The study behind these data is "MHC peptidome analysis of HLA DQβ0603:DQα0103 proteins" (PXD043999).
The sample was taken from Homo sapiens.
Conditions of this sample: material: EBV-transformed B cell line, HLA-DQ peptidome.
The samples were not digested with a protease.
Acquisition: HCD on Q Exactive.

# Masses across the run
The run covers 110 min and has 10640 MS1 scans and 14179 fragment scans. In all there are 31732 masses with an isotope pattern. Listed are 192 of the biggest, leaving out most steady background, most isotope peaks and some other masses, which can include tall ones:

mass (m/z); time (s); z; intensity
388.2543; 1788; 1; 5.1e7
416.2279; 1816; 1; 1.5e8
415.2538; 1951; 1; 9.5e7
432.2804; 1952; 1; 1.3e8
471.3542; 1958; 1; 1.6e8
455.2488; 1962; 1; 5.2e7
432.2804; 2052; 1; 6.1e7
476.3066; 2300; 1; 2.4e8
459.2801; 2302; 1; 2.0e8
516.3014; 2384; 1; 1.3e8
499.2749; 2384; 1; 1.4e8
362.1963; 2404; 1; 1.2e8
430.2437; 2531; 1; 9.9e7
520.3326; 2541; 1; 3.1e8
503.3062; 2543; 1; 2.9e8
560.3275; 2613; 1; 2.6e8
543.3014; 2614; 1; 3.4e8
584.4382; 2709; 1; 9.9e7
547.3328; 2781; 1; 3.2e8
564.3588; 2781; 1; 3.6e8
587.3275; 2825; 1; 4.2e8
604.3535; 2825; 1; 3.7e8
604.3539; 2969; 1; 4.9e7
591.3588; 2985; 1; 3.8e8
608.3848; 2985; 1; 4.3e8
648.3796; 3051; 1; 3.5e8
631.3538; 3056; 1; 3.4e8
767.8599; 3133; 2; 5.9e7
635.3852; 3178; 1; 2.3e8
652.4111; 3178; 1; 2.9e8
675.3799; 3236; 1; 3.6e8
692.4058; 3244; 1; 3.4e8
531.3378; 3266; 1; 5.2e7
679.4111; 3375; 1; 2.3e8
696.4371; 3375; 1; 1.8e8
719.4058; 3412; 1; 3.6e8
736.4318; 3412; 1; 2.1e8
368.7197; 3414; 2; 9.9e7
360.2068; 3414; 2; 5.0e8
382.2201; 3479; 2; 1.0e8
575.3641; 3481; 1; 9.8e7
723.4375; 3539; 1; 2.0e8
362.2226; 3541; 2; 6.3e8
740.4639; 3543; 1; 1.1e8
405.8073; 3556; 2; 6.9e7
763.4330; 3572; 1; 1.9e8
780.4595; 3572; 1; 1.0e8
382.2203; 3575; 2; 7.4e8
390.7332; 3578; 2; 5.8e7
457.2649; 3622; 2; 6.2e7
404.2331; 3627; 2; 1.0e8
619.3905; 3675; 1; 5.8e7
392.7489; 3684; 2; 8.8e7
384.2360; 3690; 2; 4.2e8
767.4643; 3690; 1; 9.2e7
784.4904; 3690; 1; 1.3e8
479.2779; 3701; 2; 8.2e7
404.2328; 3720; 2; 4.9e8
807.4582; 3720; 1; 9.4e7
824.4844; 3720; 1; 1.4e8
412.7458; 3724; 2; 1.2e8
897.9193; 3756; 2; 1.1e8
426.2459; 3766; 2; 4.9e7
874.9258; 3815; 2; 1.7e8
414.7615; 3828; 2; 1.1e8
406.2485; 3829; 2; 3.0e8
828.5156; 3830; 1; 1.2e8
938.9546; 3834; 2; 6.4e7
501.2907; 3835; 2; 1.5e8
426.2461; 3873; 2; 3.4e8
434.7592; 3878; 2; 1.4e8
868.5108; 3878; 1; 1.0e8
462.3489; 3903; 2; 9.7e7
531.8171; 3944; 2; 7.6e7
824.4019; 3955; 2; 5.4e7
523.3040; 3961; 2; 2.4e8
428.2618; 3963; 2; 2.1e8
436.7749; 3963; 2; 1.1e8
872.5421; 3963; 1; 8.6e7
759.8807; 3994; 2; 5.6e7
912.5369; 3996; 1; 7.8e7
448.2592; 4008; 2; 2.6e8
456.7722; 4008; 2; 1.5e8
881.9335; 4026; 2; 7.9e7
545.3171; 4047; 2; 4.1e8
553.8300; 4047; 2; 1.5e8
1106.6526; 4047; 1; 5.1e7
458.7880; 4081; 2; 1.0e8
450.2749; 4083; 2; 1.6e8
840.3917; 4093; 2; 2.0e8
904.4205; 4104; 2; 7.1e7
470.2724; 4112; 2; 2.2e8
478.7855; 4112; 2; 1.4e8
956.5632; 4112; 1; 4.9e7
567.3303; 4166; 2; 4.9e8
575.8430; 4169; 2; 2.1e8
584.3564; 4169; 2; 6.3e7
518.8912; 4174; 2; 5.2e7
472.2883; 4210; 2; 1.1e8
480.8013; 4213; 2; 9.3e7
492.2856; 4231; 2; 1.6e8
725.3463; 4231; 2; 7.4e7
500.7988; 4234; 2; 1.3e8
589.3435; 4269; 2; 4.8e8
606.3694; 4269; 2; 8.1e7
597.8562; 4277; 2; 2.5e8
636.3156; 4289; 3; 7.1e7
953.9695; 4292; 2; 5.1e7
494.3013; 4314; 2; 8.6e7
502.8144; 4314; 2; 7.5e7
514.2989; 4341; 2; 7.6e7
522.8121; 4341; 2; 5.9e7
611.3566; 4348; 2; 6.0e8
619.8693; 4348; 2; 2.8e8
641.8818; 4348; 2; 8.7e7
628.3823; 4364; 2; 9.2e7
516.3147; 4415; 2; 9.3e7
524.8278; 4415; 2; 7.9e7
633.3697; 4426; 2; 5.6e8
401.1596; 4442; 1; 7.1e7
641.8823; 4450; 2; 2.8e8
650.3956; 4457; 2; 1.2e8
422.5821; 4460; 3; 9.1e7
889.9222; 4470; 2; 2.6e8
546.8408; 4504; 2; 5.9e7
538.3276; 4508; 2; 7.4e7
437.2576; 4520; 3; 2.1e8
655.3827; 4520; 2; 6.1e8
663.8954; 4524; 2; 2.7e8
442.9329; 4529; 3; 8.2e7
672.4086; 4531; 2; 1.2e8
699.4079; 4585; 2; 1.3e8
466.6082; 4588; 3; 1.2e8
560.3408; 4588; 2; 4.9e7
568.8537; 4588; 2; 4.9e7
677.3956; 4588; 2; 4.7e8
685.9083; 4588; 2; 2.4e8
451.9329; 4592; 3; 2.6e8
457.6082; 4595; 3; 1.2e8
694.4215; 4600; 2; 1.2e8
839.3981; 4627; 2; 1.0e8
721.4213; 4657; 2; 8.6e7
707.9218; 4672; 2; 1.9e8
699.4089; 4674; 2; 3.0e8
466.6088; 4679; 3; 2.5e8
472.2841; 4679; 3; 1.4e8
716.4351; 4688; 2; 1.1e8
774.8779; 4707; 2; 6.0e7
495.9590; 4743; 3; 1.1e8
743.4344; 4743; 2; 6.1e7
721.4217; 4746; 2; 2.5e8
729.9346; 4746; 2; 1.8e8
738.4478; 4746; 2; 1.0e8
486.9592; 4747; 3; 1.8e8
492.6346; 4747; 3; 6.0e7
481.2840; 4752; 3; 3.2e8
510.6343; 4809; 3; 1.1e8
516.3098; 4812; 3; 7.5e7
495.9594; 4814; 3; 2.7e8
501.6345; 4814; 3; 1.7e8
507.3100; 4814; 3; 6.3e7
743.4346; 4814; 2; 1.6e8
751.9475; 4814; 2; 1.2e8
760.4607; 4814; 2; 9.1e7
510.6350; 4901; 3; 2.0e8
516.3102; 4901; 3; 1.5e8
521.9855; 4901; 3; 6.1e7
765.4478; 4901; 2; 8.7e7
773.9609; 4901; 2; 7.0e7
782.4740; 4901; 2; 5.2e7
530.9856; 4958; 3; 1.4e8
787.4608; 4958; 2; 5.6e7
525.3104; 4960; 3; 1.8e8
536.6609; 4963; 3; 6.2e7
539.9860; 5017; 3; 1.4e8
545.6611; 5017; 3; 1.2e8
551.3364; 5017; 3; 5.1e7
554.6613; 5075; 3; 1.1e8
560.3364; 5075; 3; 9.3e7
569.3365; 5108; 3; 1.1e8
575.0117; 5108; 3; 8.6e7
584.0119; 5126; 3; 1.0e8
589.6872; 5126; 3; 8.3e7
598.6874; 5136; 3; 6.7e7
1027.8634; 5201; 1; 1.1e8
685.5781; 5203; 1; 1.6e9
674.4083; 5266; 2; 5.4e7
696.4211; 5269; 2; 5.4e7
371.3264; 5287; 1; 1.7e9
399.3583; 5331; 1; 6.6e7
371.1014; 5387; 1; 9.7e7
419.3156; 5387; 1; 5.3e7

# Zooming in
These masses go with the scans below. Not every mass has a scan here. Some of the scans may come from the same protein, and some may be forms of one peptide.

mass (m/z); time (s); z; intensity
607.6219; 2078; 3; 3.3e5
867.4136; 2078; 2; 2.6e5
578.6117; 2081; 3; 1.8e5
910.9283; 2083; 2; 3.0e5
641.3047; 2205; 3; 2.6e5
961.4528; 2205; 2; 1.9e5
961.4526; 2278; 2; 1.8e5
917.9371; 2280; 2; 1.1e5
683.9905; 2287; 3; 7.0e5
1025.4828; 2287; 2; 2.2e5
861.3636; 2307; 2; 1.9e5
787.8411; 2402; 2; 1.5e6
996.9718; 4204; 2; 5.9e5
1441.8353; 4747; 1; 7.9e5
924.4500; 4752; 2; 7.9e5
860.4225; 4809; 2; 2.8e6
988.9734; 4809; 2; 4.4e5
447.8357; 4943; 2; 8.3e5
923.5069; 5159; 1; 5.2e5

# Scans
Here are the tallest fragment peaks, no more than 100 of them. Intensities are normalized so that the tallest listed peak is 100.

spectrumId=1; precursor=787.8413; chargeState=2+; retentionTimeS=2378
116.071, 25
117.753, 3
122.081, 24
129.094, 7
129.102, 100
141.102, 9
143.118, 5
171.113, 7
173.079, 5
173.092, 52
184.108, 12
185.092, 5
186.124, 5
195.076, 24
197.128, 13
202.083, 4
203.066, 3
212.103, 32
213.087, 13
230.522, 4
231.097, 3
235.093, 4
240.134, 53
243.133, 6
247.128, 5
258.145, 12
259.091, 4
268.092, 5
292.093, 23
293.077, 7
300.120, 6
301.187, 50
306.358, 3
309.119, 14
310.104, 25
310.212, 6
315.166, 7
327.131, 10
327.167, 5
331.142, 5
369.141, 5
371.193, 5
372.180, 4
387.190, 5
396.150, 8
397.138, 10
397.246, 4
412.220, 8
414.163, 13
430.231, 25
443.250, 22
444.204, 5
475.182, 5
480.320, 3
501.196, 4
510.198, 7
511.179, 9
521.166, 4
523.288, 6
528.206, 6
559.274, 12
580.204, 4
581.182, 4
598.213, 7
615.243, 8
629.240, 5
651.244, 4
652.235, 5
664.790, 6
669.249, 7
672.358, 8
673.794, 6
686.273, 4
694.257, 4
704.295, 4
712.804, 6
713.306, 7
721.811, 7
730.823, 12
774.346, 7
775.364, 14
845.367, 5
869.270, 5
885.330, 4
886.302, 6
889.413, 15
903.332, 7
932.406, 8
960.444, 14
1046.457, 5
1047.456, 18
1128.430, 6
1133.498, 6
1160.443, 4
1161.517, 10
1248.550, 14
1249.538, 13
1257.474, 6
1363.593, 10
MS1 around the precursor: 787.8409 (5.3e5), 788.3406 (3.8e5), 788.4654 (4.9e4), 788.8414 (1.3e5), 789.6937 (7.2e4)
Peptide: NPDSNSANCLEEKGP
Estimated confidence: very strong
Other possibilities: none in contention
Explained peaks: 240.13 internal-EK-H2O | 173.09 y2 | 301.19 y3 | 212.10 b2 | 430.23 y4 | 310.10 b3-NH3 | 116.07 y1 | 195.08 b2-NH3 | 889.41 y8 | 1248.55 y12 | 960.44 y9 | 309.12 b3-H2O | 775.36 y7 | 414.16 b4 | 213.09 internal-PD | 184.11 a2 | 559.27 y5 | 730.82 y14^2+ | 258.15 internal-EK | 397.14 b4-NH3 | 1161.52 y11 | 1363.59 y13 | 327.13 b3 | 511.18 b5-NH3 | 412.22 y4-H2O | 672.36 y6 | 396.15 b4-H2O | 615.24 b6 | 315.17 internal-EKG | 510.20 b5-H2O | 903.33 b9 | 669.25 b7-NH3 | 721.81 y14-H2O^2+ | 598.21 b6-NH3 | 300.12 internal-PDS | 243.13 internal-LE | 528.21 b5 | 1257.47 b12-NH3 | 886.30 b9-NH3 | 1128.43 b11-NH3 | 186.12 internal-KG | 387.19 internal-EEK | 331.14 internal-NCL | 185.09 internal-PD-CO | 885.33 b9-H2O | 501.20 internal-PDSNS | 686.27 b7 | 202.08 internal-SN | 259.09 internal-EE | 372.18 internal-LEE | 231.10 internal-EE-CO | 203.07 internal-DS

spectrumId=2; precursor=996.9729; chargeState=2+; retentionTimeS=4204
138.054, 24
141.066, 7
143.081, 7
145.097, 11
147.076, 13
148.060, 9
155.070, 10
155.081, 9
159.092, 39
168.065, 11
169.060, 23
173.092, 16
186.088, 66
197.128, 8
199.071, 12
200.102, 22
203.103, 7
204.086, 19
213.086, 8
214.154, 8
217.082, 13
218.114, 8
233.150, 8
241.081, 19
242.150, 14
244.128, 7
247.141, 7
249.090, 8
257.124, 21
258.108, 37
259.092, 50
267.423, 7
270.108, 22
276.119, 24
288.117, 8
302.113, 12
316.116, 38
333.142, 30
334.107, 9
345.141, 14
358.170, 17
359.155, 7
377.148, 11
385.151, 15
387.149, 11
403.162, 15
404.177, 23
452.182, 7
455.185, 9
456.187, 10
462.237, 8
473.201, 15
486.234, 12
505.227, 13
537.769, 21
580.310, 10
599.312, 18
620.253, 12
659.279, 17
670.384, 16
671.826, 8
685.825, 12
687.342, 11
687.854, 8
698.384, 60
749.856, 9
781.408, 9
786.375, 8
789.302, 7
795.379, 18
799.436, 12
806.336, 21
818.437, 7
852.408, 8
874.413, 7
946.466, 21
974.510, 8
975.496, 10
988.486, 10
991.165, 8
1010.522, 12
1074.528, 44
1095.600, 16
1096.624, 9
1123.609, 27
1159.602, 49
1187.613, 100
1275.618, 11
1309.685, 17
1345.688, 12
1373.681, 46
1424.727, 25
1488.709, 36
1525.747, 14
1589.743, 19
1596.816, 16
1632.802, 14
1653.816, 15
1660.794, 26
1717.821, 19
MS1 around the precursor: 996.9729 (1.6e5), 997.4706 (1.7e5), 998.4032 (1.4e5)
Peptide: VDDRLVTM(+15.99)QIWDTAGQE
Estimated confidence: very strong
Other possibilities: none in contention
Explained peaks: 1187.61 b10 | 186.09 internal-GQ | 698.38 b6 | 259.09 y2-NH3 | 1373.68 b11 | 1074.53 b9 | 159.09 imm W | 316.12 y3-NH3 | 258.11 y2-H2O | 1488.71 b12 | 333.14 y3 | 1123.61 b10-CH4SO | 1660.79 b14 | 276.12 y2 | 404.18 y4 | 270.11 internal-DTA-H2O | 257.12 internal-AGQ | 537.77 b9^2+ | 946.47 b8 | 806.34 y7 | 1717.82 b15 | 1589.74 b13 | 599.31 b5 | 795.38 b13^2+ | 1309.69 b11-CH4SO | 358.17 internal-TAGQ | 173.09 internal-TA | 670.38 a6 | 403.16 internal-WDT | 385.15 internal-WDT-H2O | 1653.82 b15-CH4SO | 242.15 internal-QI | 345.14 internal-DTAG | 1632.80 a14 | 217.08 internal-DT | 505.23 y5 | 1010.52 b9-CH4SO | 302.11 internal-WD | 486.23 b4 | 799.44 b7 | 620.25 y6 | 1345.69 a11 | 199.07 internal-DT-H2O | 687.34 b11^2+ | 377.15 internal-TM(+15.99)Q | 387.15 y4-NH3 | 145.10 internal-TA-CO | 781.41 b7-H2O | 155.08 internal-TA-H2O | 148.06 y1 | 786.38 b13-H2O^2+ | 288.12 internal-DTA | 249.09 internal-TM(+15.99) | 214.15 internal-QI-CO | 789.30 y7-NH3

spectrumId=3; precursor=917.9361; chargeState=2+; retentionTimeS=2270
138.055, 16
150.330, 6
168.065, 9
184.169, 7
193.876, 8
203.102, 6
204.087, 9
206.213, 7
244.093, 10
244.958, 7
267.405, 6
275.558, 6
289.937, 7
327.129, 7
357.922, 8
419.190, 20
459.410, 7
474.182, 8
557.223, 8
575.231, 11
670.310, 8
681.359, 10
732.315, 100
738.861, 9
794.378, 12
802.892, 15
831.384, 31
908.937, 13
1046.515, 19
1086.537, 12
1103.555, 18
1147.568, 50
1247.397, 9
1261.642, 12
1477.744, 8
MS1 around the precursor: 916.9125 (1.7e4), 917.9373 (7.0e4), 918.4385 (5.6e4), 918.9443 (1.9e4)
Peptide: TEQDTITSKVPTDRED
Estimated confidence: very strong
Other possibilities: none in contention
Explained peaks: 732.32 y6 | 1147.57 y10 | 831.38 y7 | 419.19 y3 | 1046.52 y9 | 1103.56 b10 | 802.89 y14^2+ | 908.94 precursor-H2O^2+ | 1086.54 b10-NH3 | 794.38 y14-NH3^2+ | 575.23 b5 | 244.09 internal-QD | 681.36 y12^2+ | 738.86 y13^2+ | 557.22 b5-H2O | 474.18 b4 | 670.31 b6-H2O | 203.10 a2

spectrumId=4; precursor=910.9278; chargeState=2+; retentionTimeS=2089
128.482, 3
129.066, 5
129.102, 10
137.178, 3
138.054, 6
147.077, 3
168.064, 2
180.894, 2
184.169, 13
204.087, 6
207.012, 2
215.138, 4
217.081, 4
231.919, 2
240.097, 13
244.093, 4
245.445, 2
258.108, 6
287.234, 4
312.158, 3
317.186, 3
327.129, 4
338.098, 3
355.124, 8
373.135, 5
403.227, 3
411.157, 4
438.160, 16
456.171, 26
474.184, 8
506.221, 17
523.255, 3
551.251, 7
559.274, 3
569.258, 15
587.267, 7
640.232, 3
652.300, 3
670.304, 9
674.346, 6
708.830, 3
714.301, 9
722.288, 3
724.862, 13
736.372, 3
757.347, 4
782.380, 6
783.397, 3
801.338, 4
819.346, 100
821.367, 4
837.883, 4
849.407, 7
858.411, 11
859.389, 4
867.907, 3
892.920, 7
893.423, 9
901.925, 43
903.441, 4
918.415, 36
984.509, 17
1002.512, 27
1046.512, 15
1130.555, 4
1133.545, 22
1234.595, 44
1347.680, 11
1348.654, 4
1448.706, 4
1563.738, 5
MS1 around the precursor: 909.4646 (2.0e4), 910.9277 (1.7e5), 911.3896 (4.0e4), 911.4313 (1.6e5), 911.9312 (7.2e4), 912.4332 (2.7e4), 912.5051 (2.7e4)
Peptide: EQDTITSKVPTDREDS
Estimated confidence: very strong
Other possibilities: none in contention
Explained peaks: 819.35 y7 | 1234.60 y11 | 901.93 precursor-H2O^2+ | 918.42 y8 | 1002.51 b9 | 456.17 b4-H2O | 1133.55 y10 | 506.22 y4 | 984.51 b9-H2O | 569.26 b5-H2O | 1046.51 y9 | 240.10 b2-H2O | 724.86 y13^2+ | 858.41 b15^2+ | 1347.68 y12 | 670.30 b6-H2O | 714.30 internal-PTDRED | 355.12 b3-H2O | 474.18 b4 | 587.27 b5 | 849.41 b15-H2O^2+ | 258.11 b2 | 782.38 y14^2+ | 674.35 y12^2+ | 373.14 b3 | 1563.74 y14 | 1448.71 y13 | 215.14 internal-TI | 217.08 internal-DT | 244.09 internal-QD | 801.34 y7-H2O | 903.44 b8 | 837.88 y15-NH3^2+ | 757.35 b7-H2O | 559.27 a5 | 736.37 b13^2+ | 722.29 y6

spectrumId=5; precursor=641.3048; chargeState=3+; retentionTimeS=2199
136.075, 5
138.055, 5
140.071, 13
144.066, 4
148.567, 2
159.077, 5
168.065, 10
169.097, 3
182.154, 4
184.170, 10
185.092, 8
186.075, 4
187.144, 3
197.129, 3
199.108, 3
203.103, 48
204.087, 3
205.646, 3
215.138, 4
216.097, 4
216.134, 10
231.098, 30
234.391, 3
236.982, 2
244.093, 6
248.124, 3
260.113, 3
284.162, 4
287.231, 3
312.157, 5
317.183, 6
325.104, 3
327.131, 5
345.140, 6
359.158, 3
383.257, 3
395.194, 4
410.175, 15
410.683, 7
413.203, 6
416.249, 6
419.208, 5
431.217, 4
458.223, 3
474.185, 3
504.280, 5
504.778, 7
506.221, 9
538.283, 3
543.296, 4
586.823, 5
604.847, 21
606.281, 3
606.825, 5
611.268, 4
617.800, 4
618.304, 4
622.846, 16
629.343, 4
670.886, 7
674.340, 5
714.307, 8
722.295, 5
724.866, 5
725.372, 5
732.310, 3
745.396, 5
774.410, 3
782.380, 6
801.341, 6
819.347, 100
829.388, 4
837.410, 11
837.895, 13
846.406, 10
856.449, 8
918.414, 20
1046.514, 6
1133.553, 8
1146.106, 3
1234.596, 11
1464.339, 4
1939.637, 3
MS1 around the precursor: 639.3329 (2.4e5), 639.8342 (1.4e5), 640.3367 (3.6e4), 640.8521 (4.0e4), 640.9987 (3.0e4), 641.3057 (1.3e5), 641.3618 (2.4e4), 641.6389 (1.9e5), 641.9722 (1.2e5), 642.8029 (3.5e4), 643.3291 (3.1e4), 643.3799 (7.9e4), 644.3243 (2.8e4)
Relative to scan 3, the neutral mass is about 87.03 Da heavier. The peaks in common include that scan's b4. Moved by the same mass: that scan's y3 to 506.22 (y4 here), y6 to 819.35 (y7 here), y7 to 918.41 (y8 here), y9 to 1133.55 (y10 here), y10 to 1234.60 (y11 here).
Peptide: TEQDTITSKVPTDREDS
Estimated confidence: very strong
Other possibilities: none in contention
Explained peaks: 819.35 y7 | 203.10 a2 | 231.10 b2 | 918.41 y8 | 410.18 y7^2+ | 837.90 y15-NH3^2+ | 837.41 y15-H2O^2+ | 1234.60 y11 | 216.13 internal-SK | 846.41 y15^2+ | 506.22 y4 | 714.31 internal-PTDRED | 1133.55 y10 | 782.38 y14^2+ | 317.18 internal-TSK | 345.14 internal-QDT | 244.09 internal-QD | 1046.51 y9 | 413.20 internal-VPTD | 416.25 internal-TSKV | 801.34 y7-H2O | 725.37 y13^2+ iso1 | 724.87 y13^2+ | 674.34 y12^2+ | 327.13 internal-QDT-H2O | 722.30 y6 | 618.30 y11^2+ iso1 | 216.10 internal-QD-CO | 617.80 y11^2+ | 215.14 internal-TI | 431.22 internal-DTIT | 197.13 internal-VP | 187.14 internal-TI-CO | 474.19 b4 | 458.22 internal-QDTI | 199.11 internal-PT | 359.16 b3

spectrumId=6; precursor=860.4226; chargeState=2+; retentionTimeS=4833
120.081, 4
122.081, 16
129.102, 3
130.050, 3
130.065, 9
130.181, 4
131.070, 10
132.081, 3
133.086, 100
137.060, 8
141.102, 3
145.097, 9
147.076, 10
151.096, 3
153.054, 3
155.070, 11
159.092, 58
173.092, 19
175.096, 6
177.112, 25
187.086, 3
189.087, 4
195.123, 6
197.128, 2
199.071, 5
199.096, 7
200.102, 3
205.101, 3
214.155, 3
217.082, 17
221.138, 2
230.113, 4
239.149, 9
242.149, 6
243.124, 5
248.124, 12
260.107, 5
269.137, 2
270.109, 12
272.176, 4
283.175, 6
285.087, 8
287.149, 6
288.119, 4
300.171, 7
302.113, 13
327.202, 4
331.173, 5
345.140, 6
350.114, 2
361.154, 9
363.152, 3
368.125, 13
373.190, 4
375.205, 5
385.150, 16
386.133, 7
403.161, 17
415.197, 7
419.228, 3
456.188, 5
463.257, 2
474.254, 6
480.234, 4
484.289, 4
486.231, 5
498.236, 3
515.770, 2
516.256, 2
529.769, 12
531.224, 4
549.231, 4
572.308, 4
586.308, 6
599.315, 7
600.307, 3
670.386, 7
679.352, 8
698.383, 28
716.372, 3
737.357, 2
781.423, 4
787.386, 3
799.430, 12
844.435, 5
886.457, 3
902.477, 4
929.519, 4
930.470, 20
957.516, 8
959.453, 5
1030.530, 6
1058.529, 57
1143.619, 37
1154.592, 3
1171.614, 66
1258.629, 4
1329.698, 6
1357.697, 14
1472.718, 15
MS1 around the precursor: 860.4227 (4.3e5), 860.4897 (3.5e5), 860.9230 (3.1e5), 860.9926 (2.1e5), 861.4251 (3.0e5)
Compared with scan 2, this peptide measures about 273.10 Da lighter. Shared peaks include that scan's b4, b5, b6 and b7.
Peptide: VDDRLVTMQIWDTAG
Estimated confidence: very strong
Other possibilities: none in contention
Explained peaks: 1171.61 b10 | 159.09 imm W | 1058.53 b9 | 1143.62 a10 | 698.38 b6 | 930.47 b8 | 403.16 internal-WDT | 385.15 internal-WDT-H2O | 1472.72 b12 | 1357.70 b11 | 799.43 b7 | 248.12 y3 | 529.77 b9^2+ | 270.11 internal-DTA-H2O | 147.08 y2 | 361.15 internal-TMQ | 679.35 b11^2+ | 670.39 a6 | 415.20 internal-IWD | 599.32 b5 | 586.31 b10^2+ | 1329.70 a11 | 1030.53 a9 | 345.14 y4-H2O | 486.23 b4 | 549.23 y5 | 230.11 y3-H2O | 902.48 a8 | 531.22 y5-H2O | 781.42 b7-H2O | 288.12 internal-DTA | 373.19 internal-MQI | 484.29 internal-DRLV | 1154.59 b10-NH3 | 787.39 b13^2+ | 363.15 y4

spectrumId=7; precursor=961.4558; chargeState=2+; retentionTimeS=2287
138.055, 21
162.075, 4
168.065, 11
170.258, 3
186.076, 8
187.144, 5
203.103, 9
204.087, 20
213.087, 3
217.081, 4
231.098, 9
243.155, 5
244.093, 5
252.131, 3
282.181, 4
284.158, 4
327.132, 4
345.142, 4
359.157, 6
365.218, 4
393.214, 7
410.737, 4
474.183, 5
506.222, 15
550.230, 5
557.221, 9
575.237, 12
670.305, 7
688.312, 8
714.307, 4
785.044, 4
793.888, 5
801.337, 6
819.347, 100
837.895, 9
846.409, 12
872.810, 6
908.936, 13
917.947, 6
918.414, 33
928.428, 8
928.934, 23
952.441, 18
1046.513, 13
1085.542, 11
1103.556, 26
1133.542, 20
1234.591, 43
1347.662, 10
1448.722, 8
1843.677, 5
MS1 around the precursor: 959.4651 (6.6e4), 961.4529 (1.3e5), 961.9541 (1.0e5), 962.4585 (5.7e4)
Same neutral mass as scan 5, at another charge. Shared peaks include that scan's b4, y4, y7, y8, y9, y10, y11 and y15^2+.
Peptide: TEQDTITSKVPTDREDS
Estimated confidence: very strong
Other possibilities: none in contention
Explained peaks: 819.35 y7 | 1234.59 y11 | 918.41 y8 | 1103.56 b10 | 1133.54 y10 | 952.44 precursor-H2O^2+ | 506.22 y4 | 908.94 b16^2+ | 1046.51 y9 | 846.41 y15^2+ | 575.24 b5 | 1085.54 b10-H2O | 1347.66 y12 | 231.10 b2 | 837.90 y15-NH3^2+ | 203.10 a2 | 557.22 b5-H2O | 688.31 b6 | 1448.72 y13 | 670.31 b6-H2O | 359.16 b3 | 801.34 y7-H2O | 474.18 b4 | 244.09 internal-QD | 345.14 internal-QDT | 327.13 internal-QDT-H2O | 714.31 internal-PTDRED | 217.08 internal-DT | 213.09 b2-H2O

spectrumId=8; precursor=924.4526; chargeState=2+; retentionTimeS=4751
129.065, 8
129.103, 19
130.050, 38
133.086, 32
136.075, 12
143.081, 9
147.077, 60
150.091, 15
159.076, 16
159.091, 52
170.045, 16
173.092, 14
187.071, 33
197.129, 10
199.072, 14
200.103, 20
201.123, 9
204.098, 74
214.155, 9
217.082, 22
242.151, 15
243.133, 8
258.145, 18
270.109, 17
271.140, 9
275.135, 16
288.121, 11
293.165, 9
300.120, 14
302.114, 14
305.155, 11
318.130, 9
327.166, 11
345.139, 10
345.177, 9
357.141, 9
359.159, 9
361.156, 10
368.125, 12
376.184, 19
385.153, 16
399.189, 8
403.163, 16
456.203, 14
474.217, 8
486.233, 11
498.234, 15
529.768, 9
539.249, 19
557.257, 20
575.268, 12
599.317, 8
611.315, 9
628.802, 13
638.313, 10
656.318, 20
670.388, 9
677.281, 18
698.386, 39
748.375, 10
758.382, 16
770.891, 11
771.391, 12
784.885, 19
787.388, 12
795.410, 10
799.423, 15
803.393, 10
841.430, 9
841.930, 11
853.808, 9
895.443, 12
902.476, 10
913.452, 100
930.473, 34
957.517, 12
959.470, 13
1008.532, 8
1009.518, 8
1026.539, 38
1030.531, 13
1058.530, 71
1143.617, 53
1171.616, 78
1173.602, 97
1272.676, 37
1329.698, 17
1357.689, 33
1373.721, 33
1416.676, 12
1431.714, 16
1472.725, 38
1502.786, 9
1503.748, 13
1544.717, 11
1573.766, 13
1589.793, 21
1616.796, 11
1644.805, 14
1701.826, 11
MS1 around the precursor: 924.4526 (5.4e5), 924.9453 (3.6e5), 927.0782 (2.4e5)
Compared with scan 6, the neutral mass is about 128.06 Da heavier. Shared peaks include scan 6's b7, b8, b9, b9^2+, b10, b11, b12 and b13^2+. Moved by the same mass: scan 6's y2 to 275.14 (y3 here), y3 to 376.18 (y4 here), y5 to 677.28 (y6 here).
Peptide: VDDRLVTMQIWDTAGQ
Estimated confidence: very strong
Other possibilities: none in contention
Explained peaks: 913.45 b8-NH3 | 1171.62 b10 | 204.10 y2 | 1058.53 b9 | 147.08 y1 | 1143.62 a10 | 159.09 imm W | 698.39 b6 | 130.05 y1-NH3 | 1472.73 b12 | 930.47 b8 | 1357.69 b11 | 187.07 y2-NH3 | 217.08 internal-DT | 376.18 y4 | 677.28 y6 | 1329.70 a11 | 270.11 internal-DTA-H2O | 385.15 internal-WDT-H2O | 275.14 y3 | 403.16 internal-WDT | 242.15 internal-QI | 799.42 b7 | 199.07 internal-DT-H2O | 173.09 internal-TA | 302.11 internal-WD | 1644.81 b14 | 1573.77 b13 | 1030.53 a9 | 787.39 b13^2+ | 1701.83 b15 | 486.23 b4 | 288.12 internal-DTA | 902.48 a8 | 345.14 internal-DTAG | 361.16 internal-TMQ | 359.16 y4-NH3 | 670.39 a6 | 214.16 internal-QI-CO | 201.12 internal-VT | 529.77 b9^2+ | 129.07 y1-H2O | 599.32 b5

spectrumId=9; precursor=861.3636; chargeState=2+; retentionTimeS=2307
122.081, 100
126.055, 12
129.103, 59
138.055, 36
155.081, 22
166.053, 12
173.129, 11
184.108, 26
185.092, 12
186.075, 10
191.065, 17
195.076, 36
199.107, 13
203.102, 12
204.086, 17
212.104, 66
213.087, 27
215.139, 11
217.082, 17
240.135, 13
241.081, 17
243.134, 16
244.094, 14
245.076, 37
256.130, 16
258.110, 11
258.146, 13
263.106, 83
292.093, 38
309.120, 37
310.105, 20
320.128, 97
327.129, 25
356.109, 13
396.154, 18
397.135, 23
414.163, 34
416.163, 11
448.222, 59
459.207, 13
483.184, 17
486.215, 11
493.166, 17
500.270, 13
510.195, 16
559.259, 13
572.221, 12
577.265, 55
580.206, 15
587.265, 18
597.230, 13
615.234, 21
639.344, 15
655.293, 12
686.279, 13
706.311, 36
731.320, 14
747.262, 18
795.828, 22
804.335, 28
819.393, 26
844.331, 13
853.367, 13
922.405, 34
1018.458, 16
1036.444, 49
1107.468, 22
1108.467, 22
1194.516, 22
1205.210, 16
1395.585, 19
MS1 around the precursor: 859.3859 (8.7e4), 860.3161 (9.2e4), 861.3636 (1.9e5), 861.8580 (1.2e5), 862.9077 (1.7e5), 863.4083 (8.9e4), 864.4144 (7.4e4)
Against scan 1, this peptide measures about 147.04 Da heavier. Recurring here: scan 1's b2, b3, b4, b6 and b7. Moved by the same mass: scan 1's y2 to 320.13 (y3 here), y3 to 448.22 (y4 here), y4 to 577.27 (y5 here), y5 to 706.31 (y6 here), y6 to 819.39 (y7 here).
Peptide: NPDSNSANCLEEKGPM(+15.99)
Estimated confidence: strong
Other possibilities: none in contention
Explained peaks: 320.13 y3 | 263.11 y2 | 212.10 b2 | 448.22 y4 | 577.27 y5 | 1036.44 y9 | 309.12 b3-H2O | 706.31 y6 | 195.08 b2-NH3 | 414.16 b4 | 922.41 y8 | 804.34 y15^2+ | 213.09 internal-PD | 184.11 a2 | 819.39 y7 | 327.13 b3 | 397.14 b4-NH3 | 155.08 internal-GP | 1108.47 y10 iso1 | 795.83 y15-NH3^2+ | 1107.47 y10 | 1194.52 y11 | 615.23 b6 | 310.11 b3-NH3 | 1395.59 y13 | 396.15 b4-H2O | 510.20 b5-H2O | 256.13 y3-CH4SO | 243.13 internal-LE | 240.14 internal-EK-H2O | 597.23 b6-H2O | 500.27 internal-LEEK | 559.26 y5-H2O | 686.28 b7 | 199.11 y2-CH4SO | 258.15 internal-EK | 166.05 y1 | 185.09 internal-PD-CO | 215.14 internal-LE-CO

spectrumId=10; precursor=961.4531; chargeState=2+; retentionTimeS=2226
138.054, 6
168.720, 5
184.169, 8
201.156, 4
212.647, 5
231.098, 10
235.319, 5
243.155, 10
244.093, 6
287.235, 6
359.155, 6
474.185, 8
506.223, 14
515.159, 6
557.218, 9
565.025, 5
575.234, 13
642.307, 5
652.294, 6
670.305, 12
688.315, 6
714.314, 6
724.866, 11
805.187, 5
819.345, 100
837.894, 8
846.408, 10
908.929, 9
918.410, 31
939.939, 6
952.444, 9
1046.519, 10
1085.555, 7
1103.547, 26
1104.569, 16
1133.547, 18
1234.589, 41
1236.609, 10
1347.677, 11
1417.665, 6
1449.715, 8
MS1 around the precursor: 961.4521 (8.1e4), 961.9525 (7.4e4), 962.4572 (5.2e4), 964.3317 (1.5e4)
The same neutral mass as scan 5, at another charge and at about the same time. Recurring here: that scan's y4, y7, y8, y9, y10, y11, y13^2+ and y15^2+.
Peptide: TEQDTITSKVPTDREDS
Estimated confidence: very strong
Other possibilities: none in contention
Explained peaks: 819.35 y7 | 1234.59 y11 | 918.41 y8 | 1103.55 b10 | 1133.55 y10 | 506.22 y4 | 575.23 b5 | 670.31 b6-H2O | 1347.68 y12 | 724.87 y13^2+ | 846.41 y15^2+ | 1046.52 y9 | 231.10 b2 | 952.44 precursor-H2O^2+ | 908.93 b16^2+ | 557.22 b5-H2O | 474.19 b4 | 837.89 y15-NH3^2+ | 1085.56 b10-H2O | 688.32 b6 | 359.16 b3 | 244.09 internal-QD

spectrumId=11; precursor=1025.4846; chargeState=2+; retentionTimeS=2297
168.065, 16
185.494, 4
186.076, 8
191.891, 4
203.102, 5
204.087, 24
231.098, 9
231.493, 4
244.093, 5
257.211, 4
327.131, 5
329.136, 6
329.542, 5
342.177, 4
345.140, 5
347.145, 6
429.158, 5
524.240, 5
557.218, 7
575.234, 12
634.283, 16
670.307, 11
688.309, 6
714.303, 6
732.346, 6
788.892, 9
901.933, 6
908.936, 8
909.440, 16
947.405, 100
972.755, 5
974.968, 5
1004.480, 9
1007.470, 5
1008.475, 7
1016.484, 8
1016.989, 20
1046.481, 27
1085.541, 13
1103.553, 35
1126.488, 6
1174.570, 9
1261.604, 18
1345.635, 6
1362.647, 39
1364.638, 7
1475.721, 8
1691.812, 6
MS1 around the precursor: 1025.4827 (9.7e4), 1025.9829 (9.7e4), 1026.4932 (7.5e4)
Relative to scan 7, this peptide measures about 128.06 Da heavier. Recurring here: scan 7's b2, b5, b6, b10 and b16^2+. Shifted by that mass: scan 7's y4 to 634.28 (y5 here), y7 to 947.41 (y8 here), y8 to 1046.48 (y9 here), y9 to 1174.57 (y10 here), y10 to 1261.60 (y11 here).
Peptide: TEQDTITSKVPTDREDSQ
Estimated confidence: very strong
Other possibilities: none in contention
Explained peaks: 947.41 y8 | 1362.65 y12 | 1103.55 b10 | 1046.48 y9 | 1016.99 precursor-NH3^2+ | 1261.60 y11 | 634.28 y5 | 909.44 b16^2+ iso1 | 1085.54 b10-H2O | 575.23 b5 | 670.31 b6-H2O | 1174.57 y10 | 788.89 y14^2+ | 1004.48 b9 | 231.10 b2 | 1475.72 y13 | 1016.48 precursor-H2O^2+ | 908.94 b16^2+ | 557.22 b5-H2O | 1691.81 y15 | 1345.64 y12-NH3 | 901.93 y16-NH3^2+ | 714.30 internal-PTDRED | 688.31 b6 | 203.10 a2 | 244.09 internal-QD | 327.13 internal-QDT-H2O | 345.14 internal-QDT | 974.97 y17^2+

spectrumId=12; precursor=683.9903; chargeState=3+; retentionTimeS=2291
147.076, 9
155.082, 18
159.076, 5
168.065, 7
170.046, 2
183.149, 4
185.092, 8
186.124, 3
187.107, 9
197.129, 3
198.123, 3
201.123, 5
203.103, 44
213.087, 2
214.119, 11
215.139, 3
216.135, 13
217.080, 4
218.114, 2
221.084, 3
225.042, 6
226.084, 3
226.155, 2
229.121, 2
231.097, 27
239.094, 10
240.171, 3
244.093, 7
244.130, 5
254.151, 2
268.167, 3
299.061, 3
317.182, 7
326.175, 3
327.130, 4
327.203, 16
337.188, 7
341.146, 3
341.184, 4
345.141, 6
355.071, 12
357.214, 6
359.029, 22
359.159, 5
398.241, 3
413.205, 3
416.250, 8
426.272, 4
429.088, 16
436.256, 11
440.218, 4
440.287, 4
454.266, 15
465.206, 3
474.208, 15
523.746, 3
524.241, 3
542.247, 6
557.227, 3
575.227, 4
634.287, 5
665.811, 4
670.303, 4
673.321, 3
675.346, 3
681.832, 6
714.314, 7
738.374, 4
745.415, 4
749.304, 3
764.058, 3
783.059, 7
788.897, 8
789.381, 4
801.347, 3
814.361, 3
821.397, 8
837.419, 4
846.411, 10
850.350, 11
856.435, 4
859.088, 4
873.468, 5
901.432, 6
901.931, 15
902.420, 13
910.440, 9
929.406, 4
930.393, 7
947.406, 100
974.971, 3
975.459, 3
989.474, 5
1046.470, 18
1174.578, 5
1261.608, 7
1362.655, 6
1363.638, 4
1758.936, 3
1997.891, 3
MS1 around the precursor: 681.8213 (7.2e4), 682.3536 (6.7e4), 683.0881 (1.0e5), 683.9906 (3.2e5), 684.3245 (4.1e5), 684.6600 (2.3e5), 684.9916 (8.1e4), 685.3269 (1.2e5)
Same neutral mass as scan 11, at another charge and at about the same time. Shared peaks include scan 11's y5, y8, y9, y10, y11, y12, y14^2+ and y17^2+.
Peptide: TEQDTITSKVPTDREDSQ
Estimated confidence: very strong
Other possibilities: none in contention
Explained peaks: 947.41 y8 | 203.10 a2 | 231.10 b2 | 1046.47 y9 | 901.93 y16-NH3^2+ | 474.21 y8^2+ | 216.14 internal-SK | 850.35 y7 | 846.41 y15^2+ | 910.44 y16^2+ | 147.08 y1 | 788.90 y14^2+ | 416.25 internal-TSKV | 930.39 y8-NH3 | 317.18 internal-TSK | 1261.61 y11 | 244.09 internal-QD | 1362.66 y12 | 681.83 y12^2+ | 345.14 internal-QDT | 901.43 y16-H2O^2+ | 634.29 y5 | 1174.58 y10 | 359.16 b3 | 738.37 y13^2+ | 327.13 internal-QDT-H2O | 929.41 y8-H2O | 575.23 b5 | 837.42 y15-H2O^2+ | 670.30 b6-H2O | 217.08 y2-NH3 | 426.27 internal-KVPT | 749.30 y6 | 215.14 internal-TI | 523.75 y9^2+ | 673.32 y12-NH3^2+ | 197.13 internal-VP | 465.21 y8-H2O^2+ | 198.12 internal-SK-H2O | 974.97 y17^2+ | 413.21 internal-VPTD | 557.23 b5-H2O | 341.15 b3-H2O | 213.09 b2-H2O

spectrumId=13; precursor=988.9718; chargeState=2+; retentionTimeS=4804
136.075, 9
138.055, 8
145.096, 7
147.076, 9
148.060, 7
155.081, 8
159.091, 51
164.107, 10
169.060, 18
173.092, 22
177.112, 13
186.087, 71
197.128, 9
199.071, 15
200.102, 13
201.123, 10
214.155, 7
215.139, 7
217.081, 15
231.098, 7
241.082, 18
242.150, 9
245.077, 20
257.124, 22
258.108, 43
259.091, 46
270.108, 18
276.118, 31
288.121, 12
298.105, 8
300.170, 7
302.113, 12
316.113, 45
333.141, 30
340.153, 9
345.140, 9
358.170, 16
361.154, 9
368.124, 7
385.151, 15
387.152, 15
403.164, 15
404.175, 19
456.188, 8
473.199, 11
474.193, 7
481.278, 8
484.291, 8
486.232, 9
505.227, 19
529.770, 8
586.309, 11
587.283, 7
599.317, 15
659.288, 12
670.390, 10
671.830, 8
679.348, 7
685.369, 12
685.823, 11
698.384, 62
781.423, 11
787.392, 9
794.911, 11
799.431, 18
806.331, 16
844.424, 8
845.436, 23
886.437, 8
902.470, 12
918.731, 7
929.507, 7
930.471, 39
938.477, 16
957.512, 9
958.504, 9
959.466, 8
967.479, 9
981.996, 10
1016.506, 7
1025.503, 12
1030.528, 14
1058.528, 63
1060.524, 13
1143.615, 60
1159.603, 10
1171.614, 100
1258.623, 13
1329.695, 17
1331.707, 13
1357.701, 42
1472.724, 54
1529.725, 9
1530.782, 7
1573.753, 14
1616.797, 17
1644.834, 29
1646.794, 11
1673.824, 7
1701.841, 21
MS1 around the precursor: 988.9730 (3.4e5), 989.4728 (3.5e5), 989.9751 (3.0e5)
Relative to scan 2, this peptide measures about 16.00 Da lighter. The peaks in common include that scan's b6, b7, y1, y2, y3, y4, y5 and y7. Shifted by that mass, divided by the ion's charge: that scan's b8 to 930.47, b9 to 1058.53, b9^2+ to 529.77, b10 to 1171.61, b11 to 1357.70.
Peptide: VDDRLVTMQIWDTAGQE
Estimated confidence: very strong
Other possibilities: none in contention
Explained peaks: 1171.61 b10 | 186.09 internal-GQ | 1058.53 b9 | 698.38 b6 | 1143.62 a10 | 1472.72 b12 | 159.09 imm W | 259.09 y2-NH3 | 316.11 y3-NH3 | 258.11 y2-H2O | 1357.70 b11 | 930.47 b8 | 276.12 y2 | 333.14 y3 | 1644.83 b14 | 173.09 internal-TA | 257.12 internal-AGQ | 1701.84 b15 | 404.18 y4 | 505.23 y5 | 270.11 internal-DTA-H2O | 799.43 b7 | 1329.70 a11 | 806.33 y7 | 358.17 internal-TAGQ | 599.32 b5 | 217.08 internal-DT | 199.07 internal-DT-H2O | 403.16 internal-WDT | 387.15 y4-NH3 | 385.15 internal-WDT-H2O | 1573.75 b13 | 302.11 internal-WD | 288.12 internal-DTA | 586.31 b10^2+ | 781.42 b7-H2O | 201.12 internal-VT | 670.39 a6 | 361.15 internal-TMQ | 345.14 internal-DTAG | 787.39 b13^2+ | 486.23 b4 | 242.15 internal-QI | 155.08 internal-TA-H2O | 529.77 b9^2+ | 484.29 internal-DRLV | 145.10 internal-TA-CO | 679.35 b11^2+ | 214.16 internal-QI-CO | 148.06 y1 | 1673.82 a15 | 300.17 internal-IW

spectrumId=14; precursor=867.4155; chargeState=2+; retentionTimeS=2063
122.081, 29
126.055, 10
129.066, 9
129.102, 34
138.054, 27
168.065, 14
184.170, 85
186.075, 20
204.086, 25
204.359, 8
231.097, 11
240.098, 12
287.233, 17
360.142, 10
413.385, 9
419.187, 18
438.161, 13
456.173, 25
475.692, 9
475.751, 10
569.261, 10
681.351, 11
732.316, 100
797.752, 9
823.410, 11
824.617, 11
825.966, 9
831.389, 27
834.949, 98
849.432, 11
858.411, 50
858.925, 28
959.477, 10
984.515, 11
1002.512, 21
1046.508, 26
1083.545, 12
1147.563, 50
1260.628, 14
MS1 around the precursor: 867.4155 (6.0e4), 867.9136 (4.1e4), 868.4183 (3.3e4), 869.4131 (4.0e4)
Compared with scan 4, this peptide measures about 87.02 Da lighter. The peaks in common include scan 4's b9. Shifted by that mass: scan 4's y4 to 419.19 (y3 here), y7 to 732.32 (y6 here), y8 to 831.39 (y7 here), y9 to 959.48 (y8 here), y10 to 1046.51 (y9 here).
Peptide: EQDTITSKVPTDRED
Estimated confidence: very strong
Other possibilities: none in contention
Explained peaks: 732.32 y6 | 858.41 precursor-H2O^2+ | 1147.56 y10 | 831.39 y7 | 1046.51 y9 | 456.17 b4-H2O | 1002.51 b9 | 419.19 y3 | 1260.63 y11 | 240.10 b2-H2O | 984.52 b9-H2O | 681.35 y12^2+ | 959.48 y8 | 569.26 b5-H2O

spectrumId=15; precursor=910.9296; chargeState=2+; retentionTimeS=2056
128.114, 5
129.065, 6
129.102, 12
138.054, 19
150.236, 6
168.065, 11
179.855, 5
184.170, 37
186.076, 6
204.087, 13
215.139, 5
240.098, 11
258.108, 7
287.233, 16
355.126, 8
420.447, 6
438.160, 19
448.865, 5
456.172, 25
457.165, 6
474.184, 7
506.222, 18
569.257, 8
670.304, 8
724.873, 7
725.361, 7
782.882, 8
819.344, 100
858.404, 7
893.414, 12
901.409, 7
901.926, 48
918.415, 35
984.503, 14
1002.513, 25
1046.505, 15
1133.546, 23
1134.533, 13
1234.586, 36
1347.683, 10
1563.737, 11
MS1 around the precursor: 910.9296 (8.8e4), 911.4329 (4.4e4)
The same precursor as scan 4. Recurring here: scan 4's y7, y8, y9, y10, y11, y12, y13^2+ and y14.
Peptide: EQDTITSKVPTDREDS
Estimated confidence: very strong
Other possibilities: none in contention
Explained peaks: 819.34 y7 | 901.93 precursor-H2O^2+ | 1234.59 y11 | 918.42 y8 | 456.17 b4-H2O | 1002.51 b9 | 1133.55 y10 | 506.22 y4 | 1046.51 y9 | 984.50 b9-H2O | 240.10 b2-H2O | 1563.74 y14 | 1347.68 y12 | 355.13 b3-H2O | 670.30 b6-H2O | 569.26 b5-H2O | 724.87 y13^2+ | 474.18 b4 | 858.40 b15^2+ | 258.11 b2 | 457.17 b4-NH3 | 215.14 internal-TI

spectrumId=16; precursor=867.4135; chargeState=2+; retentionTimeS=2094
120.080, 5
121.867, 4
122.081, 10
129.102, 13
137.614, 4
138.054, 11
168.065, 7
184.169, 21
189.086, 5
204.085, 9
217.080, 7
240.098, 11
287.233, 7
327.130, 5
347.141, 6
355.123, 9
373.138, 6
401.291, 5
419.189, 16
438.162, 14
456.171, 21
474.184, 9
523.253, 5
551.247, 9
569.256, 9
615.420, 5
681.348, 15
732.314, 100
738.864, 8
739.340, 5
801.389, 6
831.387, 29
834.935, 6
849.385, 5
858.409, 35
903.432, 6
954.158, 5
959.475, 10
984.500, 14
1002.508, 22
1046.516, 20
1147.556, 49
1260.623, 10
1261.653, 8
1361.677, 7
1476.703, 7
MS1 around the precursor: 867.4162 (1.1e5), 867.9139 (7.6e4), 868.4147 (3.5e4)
The same precursor as scan 14. Shared peaks include that scan's y3, y6, y7, y8, y9, y10, y11 and y12^2+.
Peptide: EQDTITSKVPTDRED
Estimated confidence: very strong
Other possibilities: none in contention
Explained peaks: 732.31 y6 | 1147.56 y10 | 858.41 precursor-H2O^2+ | 831.39 y7 | 1002.51 b9 | 456.17 b4-H2O | 1046.52 y9 | 419.19 y3 | 681.35 y12^2+ | 984.50 b9-H2O | 240.10 b2-H2O | 1260.62 y11 | 959.48 y8 | 355.12 b3-H2O | 474.18 b4 | 569.26 b5-H2O | 738.86 y13^2+ | 1361.68 y12 | 1476.70 y13 | 217.08 internal-DT | 903.43 b8 | 373.14 b3 | 189.09 internal-TS

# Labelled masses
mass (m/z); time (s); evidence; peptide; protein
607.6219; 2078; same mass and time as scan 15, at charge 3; EQDTITSKVPTDREDS; SEMA4D
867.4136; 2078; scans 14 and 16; EQDTITSKVPTDRED; SEMA4D
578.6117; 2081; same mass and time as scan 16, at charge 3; EQDTITSKVPTDRED; SEMA4D
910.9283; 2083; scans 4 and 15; EQDTITSKVPTDREDS; SEMA4D
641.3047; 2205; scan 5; TEQDTITSKVPTDREDS; SEMA4D
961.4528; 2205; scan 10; TEQDTITSKVPTDREDS; SEMA4D
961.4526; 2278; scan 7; TEQDTITSKVPTDREDS; SEMA4D
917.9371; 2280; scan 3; TEQDTITSKVPTDRED; SEMA4D
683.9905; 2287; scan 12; TEQDTITSKVPTDREDSQ; SEMA4D
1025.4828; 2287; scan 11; TEQDTITSKVPTDREDSQ; SEMA4D
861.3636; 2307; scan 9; NPDSNSANCLEEKGPM(+15.99); SRGN
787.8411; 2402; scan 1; NPDSNSANCLEEKGP; SRGN
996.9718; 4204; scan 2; VDDRLVTM(+15.99)QIWDTAGQE; RAB7A
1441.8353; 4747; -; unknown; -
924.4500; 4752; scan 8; VDDRLVTMQIWDTAGQ; RAB7A
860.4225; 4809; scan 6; VDDRLVTMQIWDTAG; RAB7A
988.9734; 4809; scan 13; VDDRLVTMQIWDTAGQE; RAB7A
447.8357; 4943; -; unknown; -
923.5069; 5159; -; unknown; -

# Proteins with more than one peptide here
- Scans 1 and 9: 2 peptides of Serglycin (SRGN, P10124). These scans cover residues 41-56 of its 158 residues.
- Scans 2, 6, 8 and 13: 3 peptides of Ras-related protein Rab-7a (RAB7A, P51149). These scans cover residues 52-68 of its 207 residues.
- Scans 3, 4, 5, 7, 10, 11, 12, 14, 15 and 16: 5 peptides of Semaphorin-4D (SEMA4D, Q92854). These scans cover residues 817-834 of its 862 residues.